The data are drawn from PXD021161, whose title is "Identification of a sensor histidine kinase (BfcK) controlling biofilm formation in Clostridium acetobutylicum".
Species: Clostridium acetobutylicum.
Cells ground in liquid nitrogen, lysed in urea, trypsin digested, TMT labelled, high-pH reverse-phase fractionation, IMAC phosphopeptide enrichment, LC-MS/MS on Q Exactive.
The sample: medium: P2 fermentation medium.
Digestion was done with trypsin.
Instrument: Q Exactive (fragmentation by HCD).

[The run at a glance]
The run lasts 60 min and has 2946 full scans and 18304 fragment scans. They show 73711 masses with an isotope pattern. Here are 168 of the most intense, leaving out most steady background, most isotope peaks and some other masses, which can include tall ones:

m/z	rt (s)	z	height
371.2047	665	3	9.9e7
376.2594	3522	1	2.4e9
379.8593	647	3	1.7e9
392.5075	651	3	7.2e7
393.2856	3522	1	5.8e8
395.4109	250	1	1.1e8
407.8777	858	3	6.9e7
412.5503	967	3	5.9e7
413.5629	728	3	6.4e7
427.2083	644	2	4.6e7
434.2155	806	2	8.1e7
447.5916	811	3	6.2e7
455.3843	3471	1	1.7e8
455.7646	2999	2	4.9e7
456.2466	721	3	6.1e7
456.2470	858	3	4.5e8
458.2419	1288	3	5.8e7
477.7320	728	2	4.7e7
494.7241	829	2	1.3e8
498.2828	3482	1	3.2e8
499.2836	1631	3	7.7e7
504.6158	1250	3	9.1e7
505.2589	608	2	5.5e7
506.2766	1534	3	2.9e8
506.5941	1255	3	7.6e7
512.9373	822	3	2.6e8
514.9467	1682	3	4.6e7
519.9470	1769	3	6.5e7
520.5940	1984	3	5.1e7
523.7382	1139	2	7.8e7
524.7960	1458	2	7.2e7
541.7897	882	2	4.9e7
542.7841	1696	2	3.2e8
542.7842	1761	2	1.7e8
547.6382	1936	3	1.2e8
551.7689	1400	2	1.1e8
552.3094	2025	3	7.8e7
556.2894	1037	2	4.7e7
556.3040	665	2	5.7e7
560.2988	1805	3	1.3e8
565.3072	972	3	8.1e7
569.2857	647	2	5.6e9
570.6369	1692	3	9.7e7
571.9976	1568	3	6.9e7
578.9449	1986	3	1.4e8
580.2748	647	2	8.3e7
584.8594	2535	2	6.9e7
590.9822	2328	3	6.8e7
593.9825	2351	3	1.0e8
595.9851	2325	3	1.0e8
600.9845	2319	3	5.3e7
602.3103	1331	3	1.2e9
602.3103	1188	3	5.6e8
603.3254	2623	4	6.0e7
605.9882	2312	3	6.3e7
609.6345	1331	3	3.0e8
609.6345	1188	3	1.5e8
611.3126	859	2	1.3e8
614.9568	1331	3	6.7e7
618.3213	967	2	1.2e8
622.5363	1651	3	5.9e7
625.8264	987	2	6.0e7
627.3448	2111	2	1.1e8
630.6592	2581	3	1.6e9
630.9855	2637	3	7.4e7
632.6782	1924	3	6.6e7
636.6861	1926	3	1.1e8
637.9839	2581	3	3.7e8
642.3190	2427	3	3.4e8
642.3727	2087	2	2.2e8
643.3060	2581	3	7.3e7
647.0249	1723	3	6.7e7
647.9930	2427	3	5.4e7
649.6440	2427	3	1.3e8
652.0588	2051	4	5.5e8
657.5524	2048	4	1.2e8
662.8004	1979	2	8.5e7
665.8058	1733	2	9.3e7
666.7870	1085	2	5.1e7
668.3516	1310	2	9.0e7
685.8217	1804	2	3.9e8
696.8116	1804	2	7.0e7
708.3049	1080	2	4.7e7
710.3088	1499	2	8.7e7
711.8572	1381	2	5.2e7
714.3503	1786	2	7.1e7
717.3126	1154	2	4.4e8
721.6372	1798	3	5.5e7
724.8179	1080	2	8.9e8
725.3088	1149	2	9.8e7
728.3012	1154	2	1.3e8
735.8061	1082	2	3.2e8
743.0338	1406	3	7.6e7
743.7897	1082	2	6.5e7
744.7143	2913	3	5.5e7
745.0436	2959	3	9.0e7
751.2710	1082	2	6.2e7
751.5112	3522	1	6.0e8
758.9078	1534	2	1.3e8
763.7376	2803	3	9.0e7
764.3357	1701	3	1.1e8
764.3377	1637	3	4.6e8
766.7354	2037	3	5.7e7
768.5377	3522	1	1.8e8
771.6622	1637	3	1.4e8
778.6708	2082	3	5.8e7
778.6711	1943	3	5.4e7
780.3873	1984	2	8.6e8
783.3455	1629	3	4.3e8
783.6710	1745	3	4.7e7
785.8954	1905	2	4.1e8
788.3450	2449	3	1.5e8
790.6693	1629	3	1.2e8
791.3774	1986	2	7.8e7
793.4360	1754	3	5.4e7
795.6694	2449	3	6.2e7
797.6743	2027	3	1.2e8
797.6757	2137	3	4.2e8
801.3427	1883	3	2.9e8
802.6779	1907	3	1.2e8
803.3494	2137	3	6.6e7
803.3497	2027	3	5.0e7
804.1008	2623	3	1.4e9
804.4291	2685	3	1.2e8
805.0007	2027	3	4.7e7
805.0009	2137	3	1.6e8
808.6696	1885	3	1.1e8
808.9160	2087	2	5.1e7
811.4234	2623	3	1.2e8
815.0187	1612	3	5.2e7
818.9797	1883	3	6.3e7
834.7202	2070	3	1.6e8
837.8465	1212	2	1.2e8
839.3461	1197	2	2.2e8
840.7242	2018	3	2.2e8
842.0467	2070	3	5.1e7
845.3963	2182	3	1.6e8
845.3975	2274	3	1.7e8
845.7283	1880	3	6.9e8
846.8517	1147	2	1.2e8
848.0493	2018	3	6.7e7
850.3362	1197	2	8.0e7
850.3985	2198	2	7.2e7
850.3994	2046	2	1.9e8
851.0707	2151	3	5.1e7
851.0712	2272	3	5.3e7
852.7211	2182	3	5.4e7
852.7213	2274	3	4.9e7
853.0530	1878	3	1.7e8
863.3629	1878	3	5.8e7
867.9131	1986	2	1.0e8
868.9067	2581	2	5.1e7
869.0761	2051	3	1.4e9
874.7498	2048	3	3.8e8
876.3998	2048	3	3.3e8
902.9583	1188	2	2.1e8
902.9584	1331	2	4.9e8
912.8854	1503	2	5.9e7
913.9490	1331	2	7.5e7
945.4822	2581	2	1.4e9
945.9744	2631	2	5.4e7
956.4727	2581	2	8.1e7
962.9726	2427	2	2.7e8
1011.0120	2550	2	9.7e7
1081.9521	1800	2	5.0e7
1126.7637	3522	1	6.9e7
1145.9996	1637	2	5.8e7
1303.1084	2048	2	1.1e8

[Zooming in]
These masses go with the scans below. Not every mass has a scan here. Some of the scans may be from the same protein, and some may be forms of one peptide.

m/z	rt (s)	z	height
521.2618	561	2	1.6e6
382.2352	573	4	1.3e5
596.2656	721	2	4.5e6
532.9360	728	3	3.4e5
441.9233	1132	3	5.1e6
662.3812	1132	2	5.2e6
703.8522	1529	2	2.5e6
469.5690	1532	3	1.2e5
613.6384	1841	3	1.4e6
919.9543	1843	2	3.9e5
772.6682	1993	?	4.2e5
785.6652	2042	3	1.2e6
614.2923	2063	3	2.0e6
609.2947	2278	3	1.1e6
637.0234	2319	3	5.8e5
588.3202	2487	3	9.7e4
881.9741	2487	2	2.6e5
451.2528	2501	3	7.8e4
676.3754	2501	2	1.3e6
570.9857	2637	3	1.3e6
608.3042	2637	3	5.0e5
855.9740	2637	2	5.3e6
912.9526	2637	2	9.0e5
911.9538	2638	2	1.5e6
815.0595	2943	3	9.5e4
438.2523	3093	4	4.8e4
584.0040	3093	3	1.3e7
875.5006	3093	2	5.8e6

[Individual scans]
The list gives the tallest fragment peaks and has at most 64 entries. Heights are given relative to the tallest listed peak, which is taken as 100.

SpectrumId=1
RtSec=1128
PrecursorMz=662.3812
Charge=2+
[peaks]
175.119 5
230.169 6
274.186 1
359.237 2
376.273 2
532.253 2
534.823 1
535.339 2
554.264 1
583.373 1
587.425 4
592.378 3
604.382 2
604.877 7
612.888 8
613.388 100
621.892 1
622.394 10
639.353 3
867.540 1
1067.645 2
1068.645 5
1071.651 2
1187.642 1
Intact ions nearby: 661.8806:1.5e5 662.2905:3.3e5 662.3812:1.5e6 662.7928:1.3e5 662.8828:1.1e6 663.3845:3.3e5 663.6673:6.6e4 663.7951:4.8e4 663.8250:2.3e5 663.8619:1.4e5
Suggested sequence: (tmt)-K(tmt)PNS(ph)ALR
Estimated confidence: fairly high, 95%
Alternative assignments: -
Annotation: y1 at 175.12, y3 at 359.24, b1 at 587.43, y6-98 at 639.35, b4-98 at 867.54, parent-98(2+) at 613.39, cleaved tag at 230.17

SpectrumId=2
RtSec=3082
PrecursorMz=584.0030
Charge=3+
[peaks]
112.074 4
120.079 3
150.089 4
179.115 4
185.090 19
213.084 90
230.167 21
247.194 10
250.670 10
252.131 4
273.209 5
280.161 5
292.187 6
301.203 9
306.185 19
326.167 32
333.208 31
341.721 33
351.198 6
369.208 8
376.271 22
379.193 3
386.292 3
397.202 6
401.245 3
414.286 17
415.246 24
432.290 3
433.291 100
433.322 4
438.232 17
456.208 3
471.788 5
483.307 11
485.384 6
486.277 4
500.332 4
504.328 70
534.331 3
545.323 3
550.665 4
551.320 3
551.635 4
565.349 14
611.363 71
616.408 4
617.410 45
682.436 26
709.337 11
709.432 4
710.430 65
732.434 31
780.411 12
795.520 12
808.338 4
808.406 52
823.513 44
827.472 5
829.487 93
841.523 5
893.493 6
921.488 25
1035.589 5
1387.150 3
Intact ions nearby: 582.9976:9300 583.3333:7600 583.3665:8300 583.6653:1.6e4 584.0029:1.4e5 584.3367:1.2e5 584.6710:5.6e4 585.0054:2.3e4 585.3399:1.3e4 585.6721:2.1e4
Suggested sequence: (tmt)-AIS(ph)QVIPDLAGK(tmt)
Estimated confidence: high, 99%
Alternative assignments: -
Annotation: y1 at 376.27, y2 at 433.29, y3 at 504.33, y4 at 617.41, y5 at 732.43, y6 at 829.49, y6(2+) at 415.25, y7(2+) at 471.79, b1 at 301.20, b2 at 414.29, b4 at 709.34, b5 at 808.41, b6 at 921.49, b3-98 at 483.31, b4-98 at 611.36, b5-98 at 710.43, b6-98 at 823.51, b8-98 at 1035.59, a1 at 273.21, a2 at 386.29, a5 at 780.41, a6 at 893.49, int. PD-28 at 185.09, int. PD at 213.08, int. IPD at 326.17, int. PDLA at 397.20, cleaved tag at 230.17

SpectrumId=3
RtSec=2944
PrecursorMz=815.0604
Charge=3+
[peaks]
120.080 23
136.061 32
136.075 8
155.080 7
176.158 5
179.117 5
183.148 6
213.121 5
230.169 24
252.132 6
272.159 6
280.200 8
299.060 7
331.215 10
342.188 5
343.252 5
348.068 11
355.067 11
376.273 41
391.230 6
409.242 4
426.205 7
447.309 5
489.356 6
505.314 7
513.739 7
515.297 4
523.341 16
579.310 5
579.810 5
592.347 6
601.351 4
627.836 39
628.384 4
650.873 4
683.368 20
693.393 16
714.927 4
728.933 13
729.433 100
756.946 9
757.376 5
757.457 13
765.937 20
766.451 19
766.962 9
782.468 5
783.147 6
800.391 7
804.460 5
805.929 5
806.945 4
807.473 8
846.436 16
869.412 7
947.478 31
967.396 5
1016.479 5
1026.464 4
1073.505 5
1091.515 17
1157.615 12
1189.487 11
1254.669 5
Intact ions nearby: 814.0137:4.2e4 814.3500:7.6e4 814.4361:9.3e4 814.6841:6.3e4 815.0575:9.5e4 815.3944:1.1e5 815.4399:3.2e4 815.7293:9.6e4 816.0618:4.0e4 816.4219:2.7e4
Suggested sequence: (tmt)-TPSS(ph)SESFGPPITYC(cam)FK(tmt)
Estimated confidence: low, 50%
Alternative assignments: (tmt)-TPSSS(ph)ESFGPPITYC(cam)FK(tmt) (low, 40%)
Annotation for the leading candidate: y1 at 376.27, y2 at 523.34, y3 at 683.37, y3(2+) at 342.19, y4 at 846.44, y5 at 947.48, y7 at 1157.62, y7(2+) at 579.31, y8 at 1254.67, y8(2+) at 627.84, b1 at 331.22, b3 at 515.30, b9 at 1189.49, b6-98 at 800.39, b7-18 at 967.40, b9-98 at 1091.52, int. GPP at 252.13, int. PPIT at 409.24, immonium F at 120.08, immonium Y at 136.08, cleaved tag at 230.17, y7(2+) isotope at 579.81

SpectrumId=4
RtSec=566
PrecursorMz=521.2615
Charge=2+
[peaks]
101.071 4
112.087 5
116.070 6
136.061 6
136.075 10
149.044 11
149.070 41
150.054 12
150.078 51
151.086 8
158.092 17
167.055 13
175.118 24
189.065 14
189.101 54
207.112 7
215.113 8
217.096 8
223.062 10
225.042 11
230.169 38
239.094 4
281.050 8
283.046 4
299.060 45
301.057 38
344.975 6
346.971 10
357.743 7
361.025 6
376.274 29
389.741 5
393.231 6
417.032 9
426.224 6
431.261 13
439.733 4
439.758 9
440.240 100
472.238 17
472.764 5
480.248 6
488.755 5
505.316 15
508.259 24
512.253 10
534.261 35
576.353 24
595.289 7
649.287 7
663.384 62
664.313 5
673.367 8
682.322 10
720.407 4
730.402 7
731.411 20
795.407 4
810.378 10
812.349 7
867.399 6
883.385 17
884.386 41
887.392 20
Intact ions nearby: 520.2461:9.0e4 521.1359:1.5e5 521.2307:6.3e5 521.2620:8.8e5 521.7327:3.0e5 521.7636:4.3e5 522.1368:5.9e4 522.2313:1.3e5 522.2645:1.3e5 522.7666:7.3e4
Suggested sequence: (tmt)-YDSSQGR
Estimated confidence: fairly high, 90%
Alternative assignments: -
Annotation: y1 at 175.12, y5 at 534.26, y6 at 649.29, b1 at 393.23, b2 at 508.26, b3 at 595.29, b4 at 682.32, b5 at 810.38, b6 at 867.40, y1-17 at 158.09, y2-17 at 215.11, b4-18 at 664.31, parent-18(2+) at 512.25, immonium Q at 101.07, immonium R-17 at 112.09, immonium Y at 136.08, cleaved tag at 230.17

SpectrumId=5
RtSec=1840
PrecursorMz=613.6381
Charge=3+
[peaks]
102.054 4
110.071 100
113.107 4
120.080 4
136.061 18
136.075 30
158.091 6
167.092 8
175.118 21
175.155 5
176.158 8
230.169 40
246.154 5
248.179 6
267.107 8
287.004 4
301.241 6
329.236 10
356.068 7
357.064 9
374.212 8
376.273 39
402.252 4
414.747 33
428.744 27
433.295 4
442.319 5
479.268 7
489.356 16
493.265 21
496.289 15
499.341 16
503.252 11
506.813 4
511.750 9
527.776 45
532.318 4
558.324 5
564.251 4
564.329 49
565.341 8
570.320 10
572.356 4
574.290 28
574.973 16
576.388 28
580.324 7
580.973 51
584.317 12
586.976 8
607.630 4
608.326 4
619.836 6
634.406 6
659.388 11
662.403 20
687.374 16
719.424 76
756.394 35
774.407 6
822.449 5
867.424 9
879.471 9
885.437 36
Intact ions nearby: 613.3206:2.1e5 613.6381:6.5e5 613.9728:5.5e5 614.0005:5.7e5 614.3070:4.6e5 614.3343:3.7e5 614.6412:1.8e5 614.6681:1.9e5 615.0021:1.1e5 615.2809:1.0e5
Suggested sequence: (tmt)-VLGYGHES(ph)IAEQAR
Estimated confidence: high, 99%
Alternative assignments: -
Annotation: y1 at 175.12, y2 at 246.15, y3 at 374.21, y4 at 503.25, y5 at 574.29, y6 at 687.37, b1 at 329.24, b2 at 442.32, b3 at 499.34, b4 at 662.40, b5 at 719.42, b6(2+) at 428.74, b7(2+) at 493.27, y1-17 at 158.09, y7-98 at 756.39, y8-98 at 885.44, y9-98(2+) at 511.75, b8-98(2+) at 527.78, b9-98(2+) at 584.32, b10-98(2+) at 619.84, a1 at 301.24, a4 at 634.41, parent-98(3+) at 580.97, parent-18(3+) at 607.63, int. HE at 267.11, immonium E at 102.05, immonium H at 110.07, immonium Y at 136.08, cleaved tag at 230.17

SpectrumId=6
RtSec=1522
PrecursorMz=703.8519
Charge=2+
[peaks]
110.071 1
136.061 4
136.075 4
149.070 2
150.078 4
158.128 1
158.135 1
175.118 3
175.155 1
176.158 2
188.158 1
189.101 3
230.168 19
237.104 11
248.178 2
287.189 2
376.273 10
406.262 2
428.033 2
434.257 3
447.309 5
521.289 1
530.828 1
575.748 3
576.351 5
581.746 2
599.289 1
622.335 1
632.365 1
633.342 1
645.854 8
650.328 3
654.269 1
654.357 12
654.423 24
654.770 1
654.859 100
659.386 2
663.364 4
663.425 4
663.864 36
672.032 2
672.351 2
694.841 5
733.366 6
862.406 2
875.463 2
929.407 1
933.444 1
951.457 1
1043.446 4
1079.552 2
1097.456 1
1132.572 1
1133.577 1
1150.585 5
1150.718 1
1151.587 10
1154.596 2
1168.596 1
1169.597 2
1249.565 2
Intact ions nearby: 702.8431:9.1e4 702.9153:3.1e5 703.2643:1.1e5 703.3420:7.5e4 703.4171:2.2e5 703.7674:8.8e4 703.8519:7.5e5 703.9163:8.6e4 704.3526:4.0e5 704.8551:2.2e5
Suggested sequence: (tmt)-GFSET(ph)EAK(tmt)
Estimated confidence: high, 99%
Alternative assignments: -
Annotation: y1 at 376.27, y2 at 447.31, y3 at 576.35, b1 at 287.19, b2 at 434.26, b3 at 521.29, b4 at 650.33, y4-98 at 659.39, y6-98 at 875.46, b5-98 at 733.37, b6-98 at 862.41, b7-98 at 933.44, a2 at 406.26, a4 at 622.34, parent-98(2+) at 654.86, parent-18(2+) at 694.84, cleaved tag at 230.17

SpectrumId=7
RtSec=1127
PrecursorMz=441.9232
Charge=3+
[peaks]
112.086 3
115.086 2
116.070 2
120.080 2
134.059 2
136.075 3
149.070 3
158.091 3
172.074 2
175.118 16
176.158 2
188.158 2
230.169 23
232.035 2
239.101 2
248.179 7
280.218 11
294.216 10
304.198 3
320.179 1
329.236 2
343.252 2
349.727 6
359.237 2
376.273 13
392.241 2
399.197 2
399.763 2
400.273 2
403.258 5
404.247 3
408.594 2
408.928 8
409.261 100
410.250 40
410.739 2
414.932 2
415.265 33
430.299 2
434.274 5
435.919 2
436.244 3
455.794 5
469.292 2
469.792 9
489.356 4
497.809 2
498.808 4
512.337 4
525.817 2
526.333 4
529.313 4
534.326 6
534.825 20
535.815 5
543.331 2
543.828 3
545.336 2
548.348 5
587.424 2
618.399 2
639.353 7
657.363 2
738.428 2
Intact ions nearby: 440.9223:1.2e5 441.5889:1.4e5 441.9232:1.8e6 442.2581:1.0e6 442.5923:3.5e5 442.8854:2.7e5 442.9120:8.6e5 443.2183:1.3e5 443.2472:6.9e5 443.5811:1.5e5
The same neutral mass as scan 1, in a different charge state and at about the same time. The peaks in common include that scan's b1, y1 and y3.
Suggested sequence: (tmt)-K(tmt)PNS(ph)ALR
Estimated confidence: fairly high, 95%
Alternative assignments: -
Annotation: y1 at 175.12, y3 at 359.24, b1 at 587.42, b1(2+) at 294.22, b3(2+) at 399.76, y1-17 at 158.09, y6-98 at 639.35, y6-98(2+) at 320.18, b4-98(2+) at 434.27, b5-98(2+) at 469.79, b6-98(2+) at 526.33, parent-98(3+) at 409.26, parent-18(3+) at 435.92, parent-17(3+) at 436.24, immonium R-17 at 112.09, cleaved tag at 230.17

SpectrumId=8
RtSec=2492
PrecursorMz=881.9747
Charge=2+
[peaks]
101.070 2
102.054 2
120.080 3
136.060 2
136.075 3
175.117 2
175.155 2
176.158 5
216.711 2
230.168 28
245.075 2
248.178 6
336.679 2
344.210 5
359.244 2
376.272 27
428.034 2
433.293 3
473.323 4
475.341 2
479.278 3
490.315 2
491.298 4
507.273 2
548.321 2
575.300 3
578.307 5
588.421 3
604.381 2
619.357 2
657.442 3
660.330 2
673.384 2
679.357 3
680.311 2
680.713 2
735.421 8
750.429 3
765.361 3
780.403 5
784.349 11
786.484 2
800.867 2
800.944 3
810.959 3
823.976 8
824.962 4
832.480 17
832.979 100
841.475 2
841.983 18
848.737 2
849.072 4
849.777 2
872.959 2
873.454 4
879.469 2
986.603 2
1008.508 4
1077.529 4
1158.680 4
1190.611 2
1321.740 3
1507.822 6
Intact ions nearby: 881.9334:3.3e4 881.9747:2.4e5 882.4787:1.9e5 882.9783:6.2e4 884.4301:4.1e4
Suggested sequence: (tmt)-NYATTVES(ph)IVK(tmt)
Estimated confidence: high, 99%
Alternative assignments: -
Annotation: y1 at 376.27, y2 at 475.34, y3 at 588.42, b1 at 344.21, b2 at 507.27, b3 at 578.31, b4 at 679.36, b5 at 780.40, b6 at 879.47, b7 at 1008.51, y1-17 at 359.24, y4-98 at 657.44, y5-98 at 786.48, y7-98 at 986.60, y9-98 at 1158.68, y10-98 at 1321.74, b8-98 at 1077.53, b9-98 at 1190.61, a2 at 479.28, parent-98(2+) at 832.98, parent-18(2+) at 872.96, parent-17(2+) at 873.45, immonium E at 102.05, immonium Y at 136.08, cleaved tag at 230.17

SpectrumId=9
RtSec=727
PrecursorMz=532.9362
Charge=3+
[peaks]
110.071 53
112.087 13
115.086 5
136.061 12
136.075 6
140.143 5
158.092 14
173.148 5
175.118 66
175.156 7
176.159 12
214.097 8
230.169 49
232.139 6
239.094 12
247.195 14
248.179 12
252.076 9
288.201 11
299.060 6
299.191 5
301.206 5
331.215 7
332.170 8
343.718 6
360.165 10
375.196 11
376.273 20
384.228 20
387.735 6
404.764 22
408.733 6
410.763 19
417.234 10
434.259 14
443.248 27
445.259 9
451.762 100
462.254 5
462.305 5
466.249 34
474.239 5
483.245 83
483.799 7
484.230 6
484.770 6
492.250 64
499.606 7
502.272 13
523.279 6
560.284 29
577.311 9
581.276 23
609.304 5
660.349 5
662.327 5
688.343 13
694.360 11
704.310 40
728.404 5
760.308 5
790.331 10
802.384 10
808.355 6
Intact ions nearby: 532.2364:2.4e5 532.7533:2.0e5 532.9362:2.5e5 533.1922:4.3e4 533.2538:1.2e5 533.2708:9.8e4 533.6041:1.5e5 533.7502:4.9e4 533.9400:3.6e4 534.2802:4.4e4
Suggested sequence: (tmt)-TNDQNTLDGPHR
Estimated confidence: high, 99%
Alternative assignments: -
Annotation: y1 at 175.12, y4 at 466.25, y5 at 581.28, y6 at 694.36, b1 at 331.22, b2 at 445.26, b3 at 560.28, b4 at 688.34, b5 at 802.38, y1-17 at 158.09, a4 at 660.35, immonium H at 110.07, immonium R-17 at 112.09, cleaved tag at 230.17

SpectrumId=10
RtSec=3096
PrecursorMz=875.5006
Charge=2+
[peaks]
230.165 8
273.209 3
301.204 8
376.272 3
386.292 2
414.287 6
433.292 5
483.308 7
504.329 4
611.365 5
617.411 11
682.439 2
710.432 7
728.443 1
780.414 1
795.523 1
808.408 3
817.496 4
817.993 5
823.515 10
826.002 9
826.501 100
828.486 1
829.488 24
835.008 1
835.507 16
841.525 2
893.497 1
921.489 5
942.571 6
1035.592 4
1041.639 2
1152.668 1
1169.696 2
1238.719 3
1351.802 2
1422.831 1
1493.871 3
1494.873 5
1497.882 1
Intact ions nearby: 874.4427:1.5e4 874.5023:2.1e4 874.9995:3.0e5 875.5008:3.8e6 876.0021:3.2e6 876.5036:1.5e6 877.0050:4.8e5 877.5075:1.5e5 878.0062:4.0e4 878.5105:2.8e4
Same neutral mass as scan 2, at another charge and at about the same time. Recurring here: that scan's b2, b5, b6, y1, y2, y3, y4 and y6.
Suggested sequence: (tmt)-AIS(ph)QVIPDLAGK(tmt)
Estimated confidence: high, 99%
Alternative assignments: -
Annotation: y1 at 376.27, y2 at 433.29, y3 at 504.33, y4 at 617.41, y6 at 829.49, y7 at 942.57, y8 at 1041.64, y9 at 1169.70, b1 at 301.20, b2 at 414.29, b5 at 808.41, b6 at 921.49, y9-17 at 1152.67, y10-98 at 1238.72, y11-98 at 1351.80, b3-98 at 483.31, b4-98 at 611.37, b5-98 at 710.43, b6-98 at 823.52, b8-98 at 1035.59, a1 at 273.21, a2 at 386.29, a5 at 780.41, a6 at 893.50, parent-98(2+) at 826.50, cleaved tag at 230.17

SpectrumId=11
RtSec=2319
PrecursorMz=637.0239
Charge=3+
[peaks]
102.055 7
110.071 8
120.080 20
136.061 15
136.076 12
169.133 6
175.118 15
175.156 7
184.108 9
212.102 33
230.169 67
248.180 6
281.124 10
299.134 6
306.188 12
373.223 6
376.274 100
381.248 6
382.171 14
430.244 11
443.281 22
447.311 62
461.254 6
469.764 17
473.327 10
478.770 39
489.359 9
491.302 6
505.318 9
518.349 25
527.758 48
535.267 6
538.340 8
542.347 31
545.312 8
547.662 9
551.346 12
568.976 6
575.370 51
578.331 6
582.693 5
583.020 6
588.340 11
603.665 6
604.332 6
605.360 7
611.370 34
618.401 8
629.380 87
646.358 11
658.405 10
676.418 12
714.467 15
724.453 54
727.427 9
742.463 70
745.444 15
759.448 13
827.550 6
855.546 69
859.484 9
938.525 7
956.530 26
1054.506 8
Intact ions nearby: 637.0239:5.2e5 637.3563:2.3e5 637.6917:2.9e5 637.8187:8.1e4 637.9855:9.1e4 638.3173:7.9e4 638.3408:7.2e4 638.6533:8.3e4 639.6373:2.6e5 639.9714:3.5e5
Suggested sequence: (tmt)-AAAVSIIPNS(ph)TGAAK(tmt)
Estimated confidence: fairly high, 90%
Alternative assignments: (tmt)-AAAVSIIPNST(ph)GAAK(tmt) (very low, 10%)
Annotation for the leading candidate: y1 at 376.27, y2 at 447.31, y3 at 518.35, y4 at 575.37, y5 at 676.42, y8 at 1054.51, y8(2+) at 527.76, b3 at 443.28, b4 at 542.35, b5 at 629.38, b6 at 742.46, b7 at 855.55, y5-18 at 658.41, y6-98 at 745.44, y6-98(2+) at 373.22, y7-98 at 859.48, y7-98(2+) at 430.24, y8-98 at 956.53, y8-98(2+) at 478.77, b5-18 at 611.37, b6-18 at 724.45, a6 at 714.47, a7 at 827.55, int. PN-28 at 184.11, int. PN at 212.10, cleaved tag at 230.17

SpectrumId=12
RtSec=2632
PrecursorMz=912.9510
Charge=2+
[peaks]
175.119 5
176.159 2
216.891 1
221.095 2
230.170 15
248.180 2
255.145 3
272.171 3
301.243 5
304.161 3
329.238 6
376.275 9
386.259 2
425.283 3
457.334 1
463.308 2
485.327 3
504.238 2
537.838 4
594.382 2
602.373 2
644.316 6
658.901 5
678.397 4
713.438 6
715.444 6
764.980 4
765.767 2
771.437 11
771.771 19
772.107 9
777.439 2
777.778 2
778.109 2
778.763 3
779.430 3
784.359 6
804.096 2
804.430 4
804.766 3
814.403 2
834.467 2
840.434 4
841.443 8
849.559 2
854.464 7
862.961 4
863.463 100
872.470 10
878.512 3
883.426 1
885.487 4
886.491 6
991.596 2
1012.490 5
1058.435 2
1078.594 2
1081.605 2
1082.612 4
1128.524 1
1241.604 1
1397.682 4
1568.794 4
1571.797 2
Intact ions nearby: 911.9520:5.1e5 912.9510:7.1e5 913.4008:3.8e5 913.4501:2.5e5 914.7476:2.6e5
Suggested sequence: (tmt)-VGVLDGDIT(ph)GPSMPR as its M+2 isotope
Estimated confidence: fairly high, 90%
Alternative assignments: -
Annotation: y1 at 175.12, y2 at 272.17, y6 at 644.32, b1 at 329.24, b2 at 386.26, b3 at 485.33, b5 at 713.44, b7 at 885.49, y2-17 at 255.15, y8-98 at 840.43, y10-98 at 1012.49, b9-98 at 1081.61, a1 at 301.24, a3 at 457.33, parent-98(2+) at 862.96, cleaved tag at 230.17, y8-98 isotope at 841.44, parent-98(2+) isotope at 863.46, b7 isotope at 886.49, b9-98 isotope at 1082.61

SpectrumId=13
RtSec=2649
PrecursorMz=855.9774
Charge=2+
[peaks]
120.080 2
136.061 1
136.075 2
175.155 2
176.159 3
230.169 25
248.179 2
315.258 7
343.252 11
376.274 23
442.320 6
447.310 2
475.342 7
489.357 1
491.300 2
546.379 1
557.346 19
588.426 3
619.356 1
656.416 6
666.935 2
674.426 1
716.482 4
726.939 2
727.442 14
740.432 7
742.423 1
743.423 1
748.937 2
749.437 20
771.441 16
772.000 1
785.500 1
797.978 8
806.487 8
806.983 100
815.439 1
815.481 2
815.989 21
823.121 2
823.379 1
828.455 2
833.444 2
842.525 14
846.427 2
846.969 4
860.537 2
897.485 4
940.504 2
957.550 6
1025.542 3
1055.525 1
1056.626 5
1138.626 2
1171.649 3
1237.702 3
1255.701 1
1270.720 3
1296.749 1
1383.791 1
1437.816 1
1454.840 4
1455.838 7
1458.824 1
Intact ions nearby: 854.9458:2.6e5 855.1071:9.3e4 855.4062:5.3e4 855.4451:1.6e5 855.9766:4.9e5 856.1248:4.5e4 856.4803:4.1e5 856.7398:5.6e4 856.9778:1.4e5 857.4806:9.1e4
Suggested sequence: (tmt)-IVDVN(deam)GS(ph)QLVK(tmt)
Estimated confidence: fairly high, 90%
Alternative assignments: -
Annotation: y1 at 376.27, y2 at 475.34, y3 at 588.43, y4 at 716.48, y6 at 940.50, y7 at 1055.53, b1 at 343.25, b2 at 442.32, b3 at 557.35, b4 at 656.42, b5 at 771.44, b6 at 828.46, y5-98 at 785.50, y6-98 at 842.53, y7-98 at 957.55, y8-98 at 1056.63, y9-98 at 1171.65, y10-98 at 1270.72, b7-98 at 897.49, b8-98 at 1025.54, b9-98 at 1138.63, b10-98 at 1237.70, a1 at 315.26, parent-98(2+) at 806.98, parent-18(2+) at 846.97, cleaved tag at 230.17

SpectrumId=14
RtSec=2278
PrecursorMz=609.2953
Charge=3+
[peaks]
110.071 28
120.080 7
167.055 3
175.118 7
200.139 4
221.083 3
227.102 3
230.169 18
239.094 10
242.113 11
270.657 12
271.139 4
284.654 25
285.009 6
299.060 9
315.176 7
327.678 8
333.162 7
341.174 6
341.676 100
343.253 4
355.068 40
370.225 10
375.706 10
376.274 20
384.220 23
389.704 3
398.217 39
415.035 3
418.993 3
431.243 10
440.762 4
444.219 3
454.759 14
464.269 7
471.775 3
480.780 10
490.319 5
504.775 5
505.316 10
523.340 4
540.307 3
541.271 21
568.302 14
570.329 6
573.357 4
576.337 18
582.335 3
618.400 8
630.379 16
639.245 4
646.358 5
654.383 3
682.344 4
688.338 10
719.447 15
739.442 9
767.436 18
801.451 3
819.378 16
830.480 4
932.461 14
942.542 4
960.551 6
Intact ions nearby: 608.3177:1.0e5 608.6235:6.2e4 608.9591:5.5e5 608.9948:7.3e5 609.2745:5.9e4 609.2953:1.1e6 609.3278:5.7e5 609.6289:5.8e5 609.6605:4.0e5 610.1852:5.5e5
Suggested sequence: (tmt)-SNHNILMFPEGT(ph)R as its M+1 isotope
Estimated confidence: high, 99%
Alternative assignments: -
Annotation: y1 at 175.12, y5 at 639.25, b2 at 431.24, b3 at 568.30, b3(2+) at 284.65, b4 at 682.34, b4(2+) at 341.68, b5(2+) at 398.22, b6(2+) at 454.76, y3-98 at 315.18, y4-98 at 444.22, y5-98 at 541.27, y5-98(2+) at 271.14, y6-98 at 688.34, y7-98 at 819.38, y8-98 at 932.46, b4-17(2+) at 333.16, b5-17(2+) at 389.70, a3 at 540.31, int. PE at 227.10, immonium H at 110.07, immonium F at 120.08, cleaved tag at 230.17

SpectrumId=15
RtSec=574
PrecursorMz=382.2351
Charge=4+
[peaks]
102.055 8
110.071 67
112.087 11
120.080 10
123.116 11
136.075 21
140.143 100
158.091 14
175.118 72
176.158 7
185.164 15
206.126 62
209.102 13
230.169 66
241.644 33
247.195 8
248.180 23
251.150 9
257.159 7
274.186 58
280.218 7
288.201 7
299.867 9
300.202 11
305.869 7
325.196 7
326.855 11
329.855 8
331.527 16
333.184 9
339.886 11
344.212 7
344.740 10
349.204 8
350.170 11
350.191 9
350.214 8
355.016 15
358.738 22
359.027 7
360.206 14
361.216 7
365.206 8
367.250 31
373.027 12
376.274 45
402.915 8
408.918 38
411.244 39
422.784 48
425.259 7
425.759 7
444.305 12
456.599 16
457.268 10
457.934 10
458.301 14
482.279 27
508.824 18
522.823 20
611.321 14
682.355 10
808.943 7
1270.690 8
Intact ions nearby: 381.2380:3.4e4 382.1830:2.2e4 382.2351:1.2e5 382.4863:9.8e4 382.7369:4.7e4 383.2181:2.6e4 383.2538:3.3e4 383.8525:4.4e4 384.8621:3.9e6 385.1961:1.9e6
Suggested sequence: (tmt)-KEK(tmt)AEAHVR
Estimated confidence: fairly high, 90%
Alternative assignments: -
Annotation: y1 at 175.12, y2 at 274.19, y3 at 411.24, y3(2+) at 206.13, y4 at 482.28, y4(2+) at 241.64, y5 at 611.32, y6 at 682.36, b3(2+) at 422.78, b4(2+) at 458.30, b4(3+) at 305.87, b5(2+) at 522.82, y1-17 at 158.09, y2-17 at 257.16, immonium E at 102.06, immonium H at 110.07, immonium R-17 at 112.09, cleaved tag at 230.17

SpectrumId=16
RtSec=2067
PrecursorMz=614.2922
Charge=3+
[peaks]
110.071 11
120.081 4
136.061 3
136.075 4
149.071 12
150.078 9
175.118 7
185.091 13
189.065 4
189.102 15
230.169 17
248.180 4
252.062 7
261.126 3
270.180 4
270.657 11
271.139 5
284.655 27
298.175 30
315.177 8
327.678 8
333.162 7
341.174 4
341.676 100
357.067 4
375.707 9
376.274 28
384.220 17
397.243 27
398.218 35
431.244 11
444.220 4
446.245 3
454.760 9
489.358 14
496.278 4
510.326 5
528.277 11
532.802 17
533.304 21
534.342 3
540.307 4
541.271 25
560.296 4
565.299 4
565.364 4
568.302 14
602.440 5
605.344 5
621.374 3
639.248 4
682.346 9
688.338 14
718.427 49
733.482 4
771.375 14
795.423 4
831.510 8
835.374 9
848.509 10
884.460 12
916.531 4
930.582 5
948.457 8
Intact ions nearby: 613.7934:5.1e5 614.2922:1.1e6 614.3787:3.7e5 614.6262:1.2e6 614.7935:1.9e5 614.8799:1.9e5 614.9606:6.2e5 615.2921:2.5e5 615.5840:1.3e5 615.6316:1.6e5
Suggested sequence: (tmt)-SNHNILM(ox)FPEGT(ph)R
Estimated confidence: high, 99%
Alternative assignments: -
Annotation: y1 at 175.12, y5 at 639.25, b2 at 431.24, b3 at 568.30, b3(2+) at 284.66, b4 at 682.35, b4(2+) at 341.68, b5 at 795.42, b5(2+) at 398.22, b6(2+) at 454.76, b7(2+) at 528.28, y3-98 at 315.18, y4-98 at 444.22, y5-98 at 541.27, y5-98(2+) at 271.14, y6-98 at 688.34, y7-98 at 835.37, y8-98 at 948.46, b4-17(2+) at 333.16, b6-17(2+) at 446.25, a3 at 540.31, int. LM(ox) at 261.13, immonium H at 110.07, immonium F at 120.08, cleaved tag at 230.17

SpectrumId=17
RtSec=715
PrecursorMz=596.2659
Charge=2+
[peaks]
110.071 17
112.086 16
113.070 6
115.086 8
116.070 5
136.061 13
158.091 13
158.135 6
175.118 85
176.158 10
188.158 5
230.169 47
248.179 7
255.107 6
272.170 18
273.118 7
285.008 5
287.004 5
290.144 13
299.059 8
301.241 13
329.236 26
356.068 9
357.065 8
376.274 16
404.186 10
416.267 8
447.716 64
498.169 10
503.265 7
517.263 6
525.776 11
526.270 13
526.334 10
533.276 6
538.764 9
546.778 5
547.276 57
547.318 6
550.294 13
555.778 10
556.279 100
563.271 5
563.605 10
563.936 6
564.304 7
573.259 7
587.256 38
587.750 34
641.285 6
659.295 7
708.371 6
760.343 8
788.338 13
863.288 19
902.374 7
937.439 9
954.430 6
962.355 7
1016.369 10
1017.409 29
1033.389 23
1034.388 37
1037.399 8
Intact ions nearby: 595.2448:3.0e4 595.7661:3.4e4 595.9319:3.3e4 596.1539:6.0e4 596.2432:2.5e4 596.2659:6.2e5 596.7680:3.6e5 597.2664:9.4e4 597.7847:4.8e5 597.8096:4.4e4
Suggested sequence: (tmt)-VSY(ph)ENDR
Estimated confidence: high, 99%
Alternative assignments: -
Annotation: y1 at 175.12, y2 at 290.14, y3 at 404.19, y6 at 863.29, b1 at 329.24, b2 at 416.27, b3 at 659.30, b4 at 788.34, b5 at 902.37, b6 at 1017.41, y1-17 at 158.09, y2-17 at 273.12, b3-18 at 641.29, a1 at 301.24, a4 at 760.34, parent-98(2+) at 547.28, parent-18(2+) at 587.26, parent-17(2+) at 587.75, immonium R-17 at 112.09, cleaved tag at 230.17

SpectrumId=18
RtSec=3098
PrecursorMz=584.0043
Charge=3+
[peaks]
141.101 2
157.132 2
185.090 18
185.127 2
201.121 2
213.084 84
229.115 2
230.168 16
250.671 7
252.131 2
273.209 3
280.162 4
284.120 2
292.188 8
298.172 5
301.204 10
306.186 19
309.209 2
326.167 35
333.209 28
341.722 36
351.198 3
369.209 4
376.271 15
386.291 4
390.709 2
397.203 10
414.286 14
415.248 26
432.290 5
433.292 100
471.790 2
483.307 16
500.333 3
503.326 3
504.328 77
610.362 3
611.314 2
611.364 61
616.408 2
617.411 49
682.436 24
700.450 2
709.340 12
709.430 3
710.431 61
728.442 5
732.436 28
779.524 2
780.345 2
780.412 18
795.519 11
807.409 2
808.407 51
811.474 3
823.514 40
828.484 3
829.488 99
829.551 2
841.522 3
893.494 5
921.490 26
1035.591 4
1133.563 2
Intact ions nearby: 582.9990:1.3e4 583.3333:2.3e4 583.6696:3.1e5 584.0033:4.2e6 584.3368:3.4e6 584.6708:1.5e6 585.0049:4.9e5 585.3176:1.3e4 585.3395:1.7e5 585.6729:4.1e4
The same precursor as scan 2 and at about the same time. Shared peaks include scan 2's y1, y2, y3, y4, y5, y6, y6(2+) and y7(2+).
Suggested sequence: (tmt)-AIS(ph)QVIPDLAGK(tmt)
Estimated confidence: high, 99%
Alternative assignments: -
Annotation: y1 at 376.27, y2 at 433.29, y3 at 504.33, y4 at 617.41, y4(2+) at 309.21, y5 at 732.44, y6 at 829.49, y6(2+) at 415.25, y7(2+) at 471.79, b1 at 301.20, b2 at 414.29, b4 at 709.34, b5 at 808.41, b6 at 921.49, b8 at 1133.56, y6-18 at 811.47, b3-98 at 483.31, b4-98 at 611.36, b5-98 at 710.43, b6-98 at 823.51, b8-98 at 1035.59, a1 at 273.21, a2 at 386.29, a5 at 780.41, a6 at 893.49, int. LA-28 at 157.13, int. PD-28 at 185.09, int. LA at 185.13, int. DL-28 at 201.12, int. PD at 213.08, int. DL at 229.12, int. IPD at 326.17, int. PDLA at 397.20, cleaved tag at 230.17

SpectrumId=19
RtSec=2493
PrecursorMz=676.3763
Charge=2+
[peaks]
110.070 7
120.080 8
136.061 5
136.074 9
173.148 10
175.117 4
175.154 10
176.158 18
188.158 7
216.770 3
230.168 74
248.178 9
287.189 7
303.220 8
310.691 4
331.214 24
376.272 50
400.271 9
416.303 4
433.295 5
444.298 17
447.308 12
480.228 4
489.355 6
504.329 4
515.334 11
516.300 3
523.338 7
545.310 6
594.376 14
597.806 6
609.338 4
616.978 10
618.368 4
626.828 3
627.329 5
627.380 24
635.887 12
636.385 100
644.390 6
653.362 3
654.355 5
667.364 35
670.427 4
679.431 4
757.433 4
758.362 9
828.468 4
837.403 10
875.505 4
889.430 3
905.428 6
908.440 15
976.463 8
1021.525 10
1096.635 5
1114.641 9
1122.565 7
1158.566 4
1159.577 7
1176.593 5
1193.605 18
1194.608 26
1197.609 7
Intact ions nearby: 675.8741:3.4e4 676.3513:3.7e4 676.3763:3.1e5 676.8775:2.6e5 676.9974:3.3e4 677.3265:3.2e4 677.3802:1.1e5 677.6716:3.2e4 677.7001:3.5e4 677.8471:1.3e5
Suggested sequence: (tmt)-TLAY(ph)FAK(tmt)
Estimated confidence: high, 99%
Alternative assignments: -
Annotation: y1 at 376.27, y2 at 447.31, y3 at 594.38, y4 at 837.40, y5 at 908.44, y6 at 1021.53, b1 at 331.21, b2 at 444.30, b3 at 515.33, b4 at 758.36, b5 at 905.43, b6 at 976.46, a1 at 303.22, a2 at 416.30, parent-98(2+) at 627.38, parent-18(2+) at 667.36, immonium F at 120.08, immonium Y at 136.07, cleaved tag at 230.17

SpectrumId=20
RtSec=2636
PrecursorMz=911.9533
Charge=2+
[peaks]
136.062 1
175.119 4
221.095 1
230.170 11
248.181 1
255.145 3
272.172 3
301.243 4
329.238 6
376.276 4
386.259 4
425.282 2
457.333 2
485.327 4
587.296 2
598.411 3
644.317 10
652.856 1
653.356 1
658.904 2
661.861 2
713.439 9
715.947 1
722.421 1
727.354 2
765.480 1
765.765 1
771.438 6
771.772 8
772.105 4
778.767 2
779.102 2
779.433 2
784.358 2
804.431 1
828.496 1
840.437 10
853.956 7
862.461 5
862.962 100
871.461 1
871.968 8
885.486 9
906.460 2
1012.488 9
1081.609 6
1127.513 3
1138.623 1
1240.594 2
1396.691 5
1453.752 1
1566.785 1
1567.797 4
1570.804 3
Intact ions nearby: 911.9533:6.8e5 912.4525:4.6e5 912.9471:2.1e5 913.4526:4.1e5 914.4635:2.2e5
Suggested sequence: (tmt)-VGVLDGDIT(ph)GPSMPR
Estimated confidence: high, 99%
Alternative assignments: -
Annotation: y1 at 175.12, y2 at 272.17, y5 at 587.30, y6 at 644.32, b1 at 329.24, b2 at 386.26, b3 at 485.33, b4 at 598.41, b5 at 713.44, b7 at 885.49, y2-17 at 255.15, y7-98 at 727.35, y8-98 at 840.44, y10-98 at 1012.49, y11-98 at 1127.51, y12-98 at 1240.59, y14-98 at 1396.69, b9-98 at 1081.61, b10-98 at 1138.62, b13-98 at 1453.75, a1 at 301.24, a3 at 457.33, parent-98(2+) at 862.96, cleaved tag at 230.17

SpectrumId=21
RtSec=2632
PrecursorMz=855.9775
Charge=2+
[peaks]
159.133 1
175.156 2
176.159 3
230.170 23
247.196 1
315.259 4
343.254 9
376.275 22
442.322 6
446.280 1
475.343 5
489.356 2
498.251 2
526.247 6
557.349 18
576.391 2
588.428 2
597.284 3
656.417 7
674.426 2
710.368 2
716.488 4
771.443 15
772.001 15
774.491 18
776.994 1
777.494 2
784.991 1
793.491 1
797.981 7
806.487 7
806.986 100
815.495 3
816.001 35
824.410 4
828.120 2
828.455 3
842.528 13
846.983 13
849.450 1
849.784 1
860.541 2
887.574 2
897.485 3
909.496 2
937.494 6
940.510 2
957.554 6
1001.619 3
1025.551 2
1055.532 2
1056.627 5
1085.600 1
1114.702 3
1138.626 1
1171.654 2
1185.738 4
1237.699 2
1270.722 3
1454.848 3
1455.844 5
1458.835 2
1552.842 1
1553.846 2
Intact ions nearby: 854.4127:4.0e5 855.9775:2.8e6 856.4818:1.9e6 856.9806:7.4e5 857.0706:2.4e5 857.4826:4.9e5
The same precursor as scan 13 and at about the same time. The peaks in common include that scan's b4, b5, y1, y2, y3, y4, y6 and y7.
Suggested sequence: (tmt)-IVDVN(deam)GS(ph)QLVK(tmt)
Estimated confidence: fairly high, 90%
Alternative assignments: -
Annotation: y1 at 376.28, y2 at 475.34, y3 at 588.43, y4 at 716.49, y6 at 940.51, y7 at 1055.53, b1 at 343.25, b2 at 442.32, b3 at 557.35, b4 at 656.42, b5 at 771.44, y6-98 at 842.53, y7-98 at 957.55, y8-98 at 1056.63, y9-98 at 1171.65, y10-98 at 1270.72, b7-98 at 897.49, b8-98 at 1025.55, b9-98 at 1138.63, b10-98 at 1237.70, a1 at 315.26, parent-98(2+) at 806.99, cleaved tag at 230.17

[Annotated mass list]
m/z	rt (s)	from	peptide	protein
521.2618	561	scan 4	(tmt)-YDSSQGR	gap
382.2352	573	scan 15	(tmt)-KEK(tmt)AEAHVR	gap
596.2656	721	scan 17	(tmt)-VSY(ph)ENDR	LysM domain containing membrane protein (Q97F50)
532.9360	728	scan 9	(tmt)-TNDQNTLDGPHR	gap
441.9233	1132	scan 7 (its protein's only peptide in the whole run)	(tmt)-K(tmt)PNS(ph)ALR	rpsL (rests on one peptide)
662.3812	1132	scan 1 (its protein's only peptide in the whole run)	(tmt)-K(tmt)PNS(ph)ALR	rpsL (rests on one peptide)
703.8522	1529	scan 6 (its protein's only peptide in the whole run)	(tmt)-GFSET(ph)EAK(tmt)	Iron-regulated ABC-type transporter membrane component (SufB) (Q97E26) (rests on one peptide)
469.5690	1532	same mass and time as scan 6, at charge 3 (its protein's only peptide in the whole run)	(tmt)-GFSET(ph)EAK(tmt)	Iron-regulated ABC-type transporter membrane component (SufB) (Q97E26) (rests on one peptide)
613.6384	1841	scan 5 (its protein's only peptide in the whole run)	(tmt)-VLGYGHES(ph)IAEQAR	Uncharacterized conserved protein, THY1 family (Q97EF8) (rests on one peptide)
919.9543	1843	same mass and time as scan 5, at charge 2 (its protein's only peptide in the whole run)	(tmt)-VLGYGHES(ph)IAEQAR	Uncharacterized conserved protein, THY1 family (Q97EF8) (rests on one peptide)
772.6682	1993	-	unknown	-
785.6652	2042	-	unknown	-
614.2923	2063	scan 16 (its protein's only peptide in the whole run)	(tmt)-SNHNILM(ox)FPEGT(ph)R	1-acyl-sn-glycerol-3-phosphate acyltransferase (Q97L74) (rests on one peptide)
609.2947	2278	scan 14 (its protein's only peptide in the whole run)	(tmt)-SNHNILMFPEGT(ph)R as its M+1 isotope	1-acyl-sn-glycerol-3-phosphate acyltransferase (Q97L74) (rests on one peptide)
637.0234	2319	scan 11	(tmt)-AAAVSIIPNS(ph)TGAAK(tmt) (site uncertain)	gap
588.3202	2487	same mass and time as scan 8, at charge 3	(tmt)-NYATTVES(ph)IVK(tmt)	LysM domain containing membrane protein (Q97F50)
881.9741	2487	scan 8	(tmt)-NYATTVES(ph)IVK(tmt)	LysM domain containing membrane protein (Q97F50)
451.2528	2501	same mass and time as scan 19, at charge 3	(tmt)-TLAY(ph)FAK(tmt)	gap
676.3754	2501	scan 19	(tmt)-TLAY(ph)FAK(tmt)	gap
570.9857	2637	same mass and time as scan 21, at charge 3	(tmt)-IVDVN(deam)GS(ph)QLVK(tmt)	gap
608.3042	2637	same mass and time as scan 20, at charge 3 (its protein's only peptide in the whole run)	(tmt)-VGVLDGDIT(ph)GPSMPR	Iron-sulfur cluster carrier protein (Q97EX4) (rests on one peptide)
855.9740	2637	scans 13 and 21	(tmt)-IVDVN(deam)GS(ph)QLVK(tmt)	gap
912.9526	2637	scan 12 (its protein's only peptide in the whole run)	(tmt)-VGVLDGDIT(ph)GPSMPR as its M+2 isotope	Iron-sulfur cluster carrier protein (Q97EX4) (rests on one peptide)
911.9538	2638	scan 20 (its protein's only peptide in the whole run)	(tmt)-VGVLDGDIT(ph)GPSMPR	Iron-sulfur cluster carrier protein (Q97EX4) (rests on one peptide)
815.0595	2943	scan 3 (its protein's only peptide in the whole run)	(tmt)-TPSS(ph)SESFGPPITYC(cam)FK(tmt) (site uncertain)	Glycogen-binding regulatory subunit of S/T protein phosphatase I (Q97TH2) (rests on one peptide)
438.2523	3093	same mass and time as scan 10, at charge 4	(tmt)-AIS(ph)QVIPDLAGK(tmt)	gap
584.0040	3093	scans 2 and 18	(tmt)-AIS(ph)QVIPDLAGK(tmt)	gap
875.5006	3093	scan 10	(tmt)-AIS(ph)QVIPDLAGK(tmt)	gap

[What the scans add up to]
- Scans 2, 4, 9, 10, 11, 13, 15, 18, 19 and 21: 7 peptides of Glyceraldehyde-3-phosphate dehydrogenase (gap, O52631). These scans cover residues 46-52, 102-110, 180-191, 200-226, 297-307 and 325-331 of its 334 residues.
- Scans 8 and 17: 2 peptides of LysM domain containing membrane protein (CA_C2903, Q97F50). These scans cover residues 443-449 and 486-496 of its 520 residues.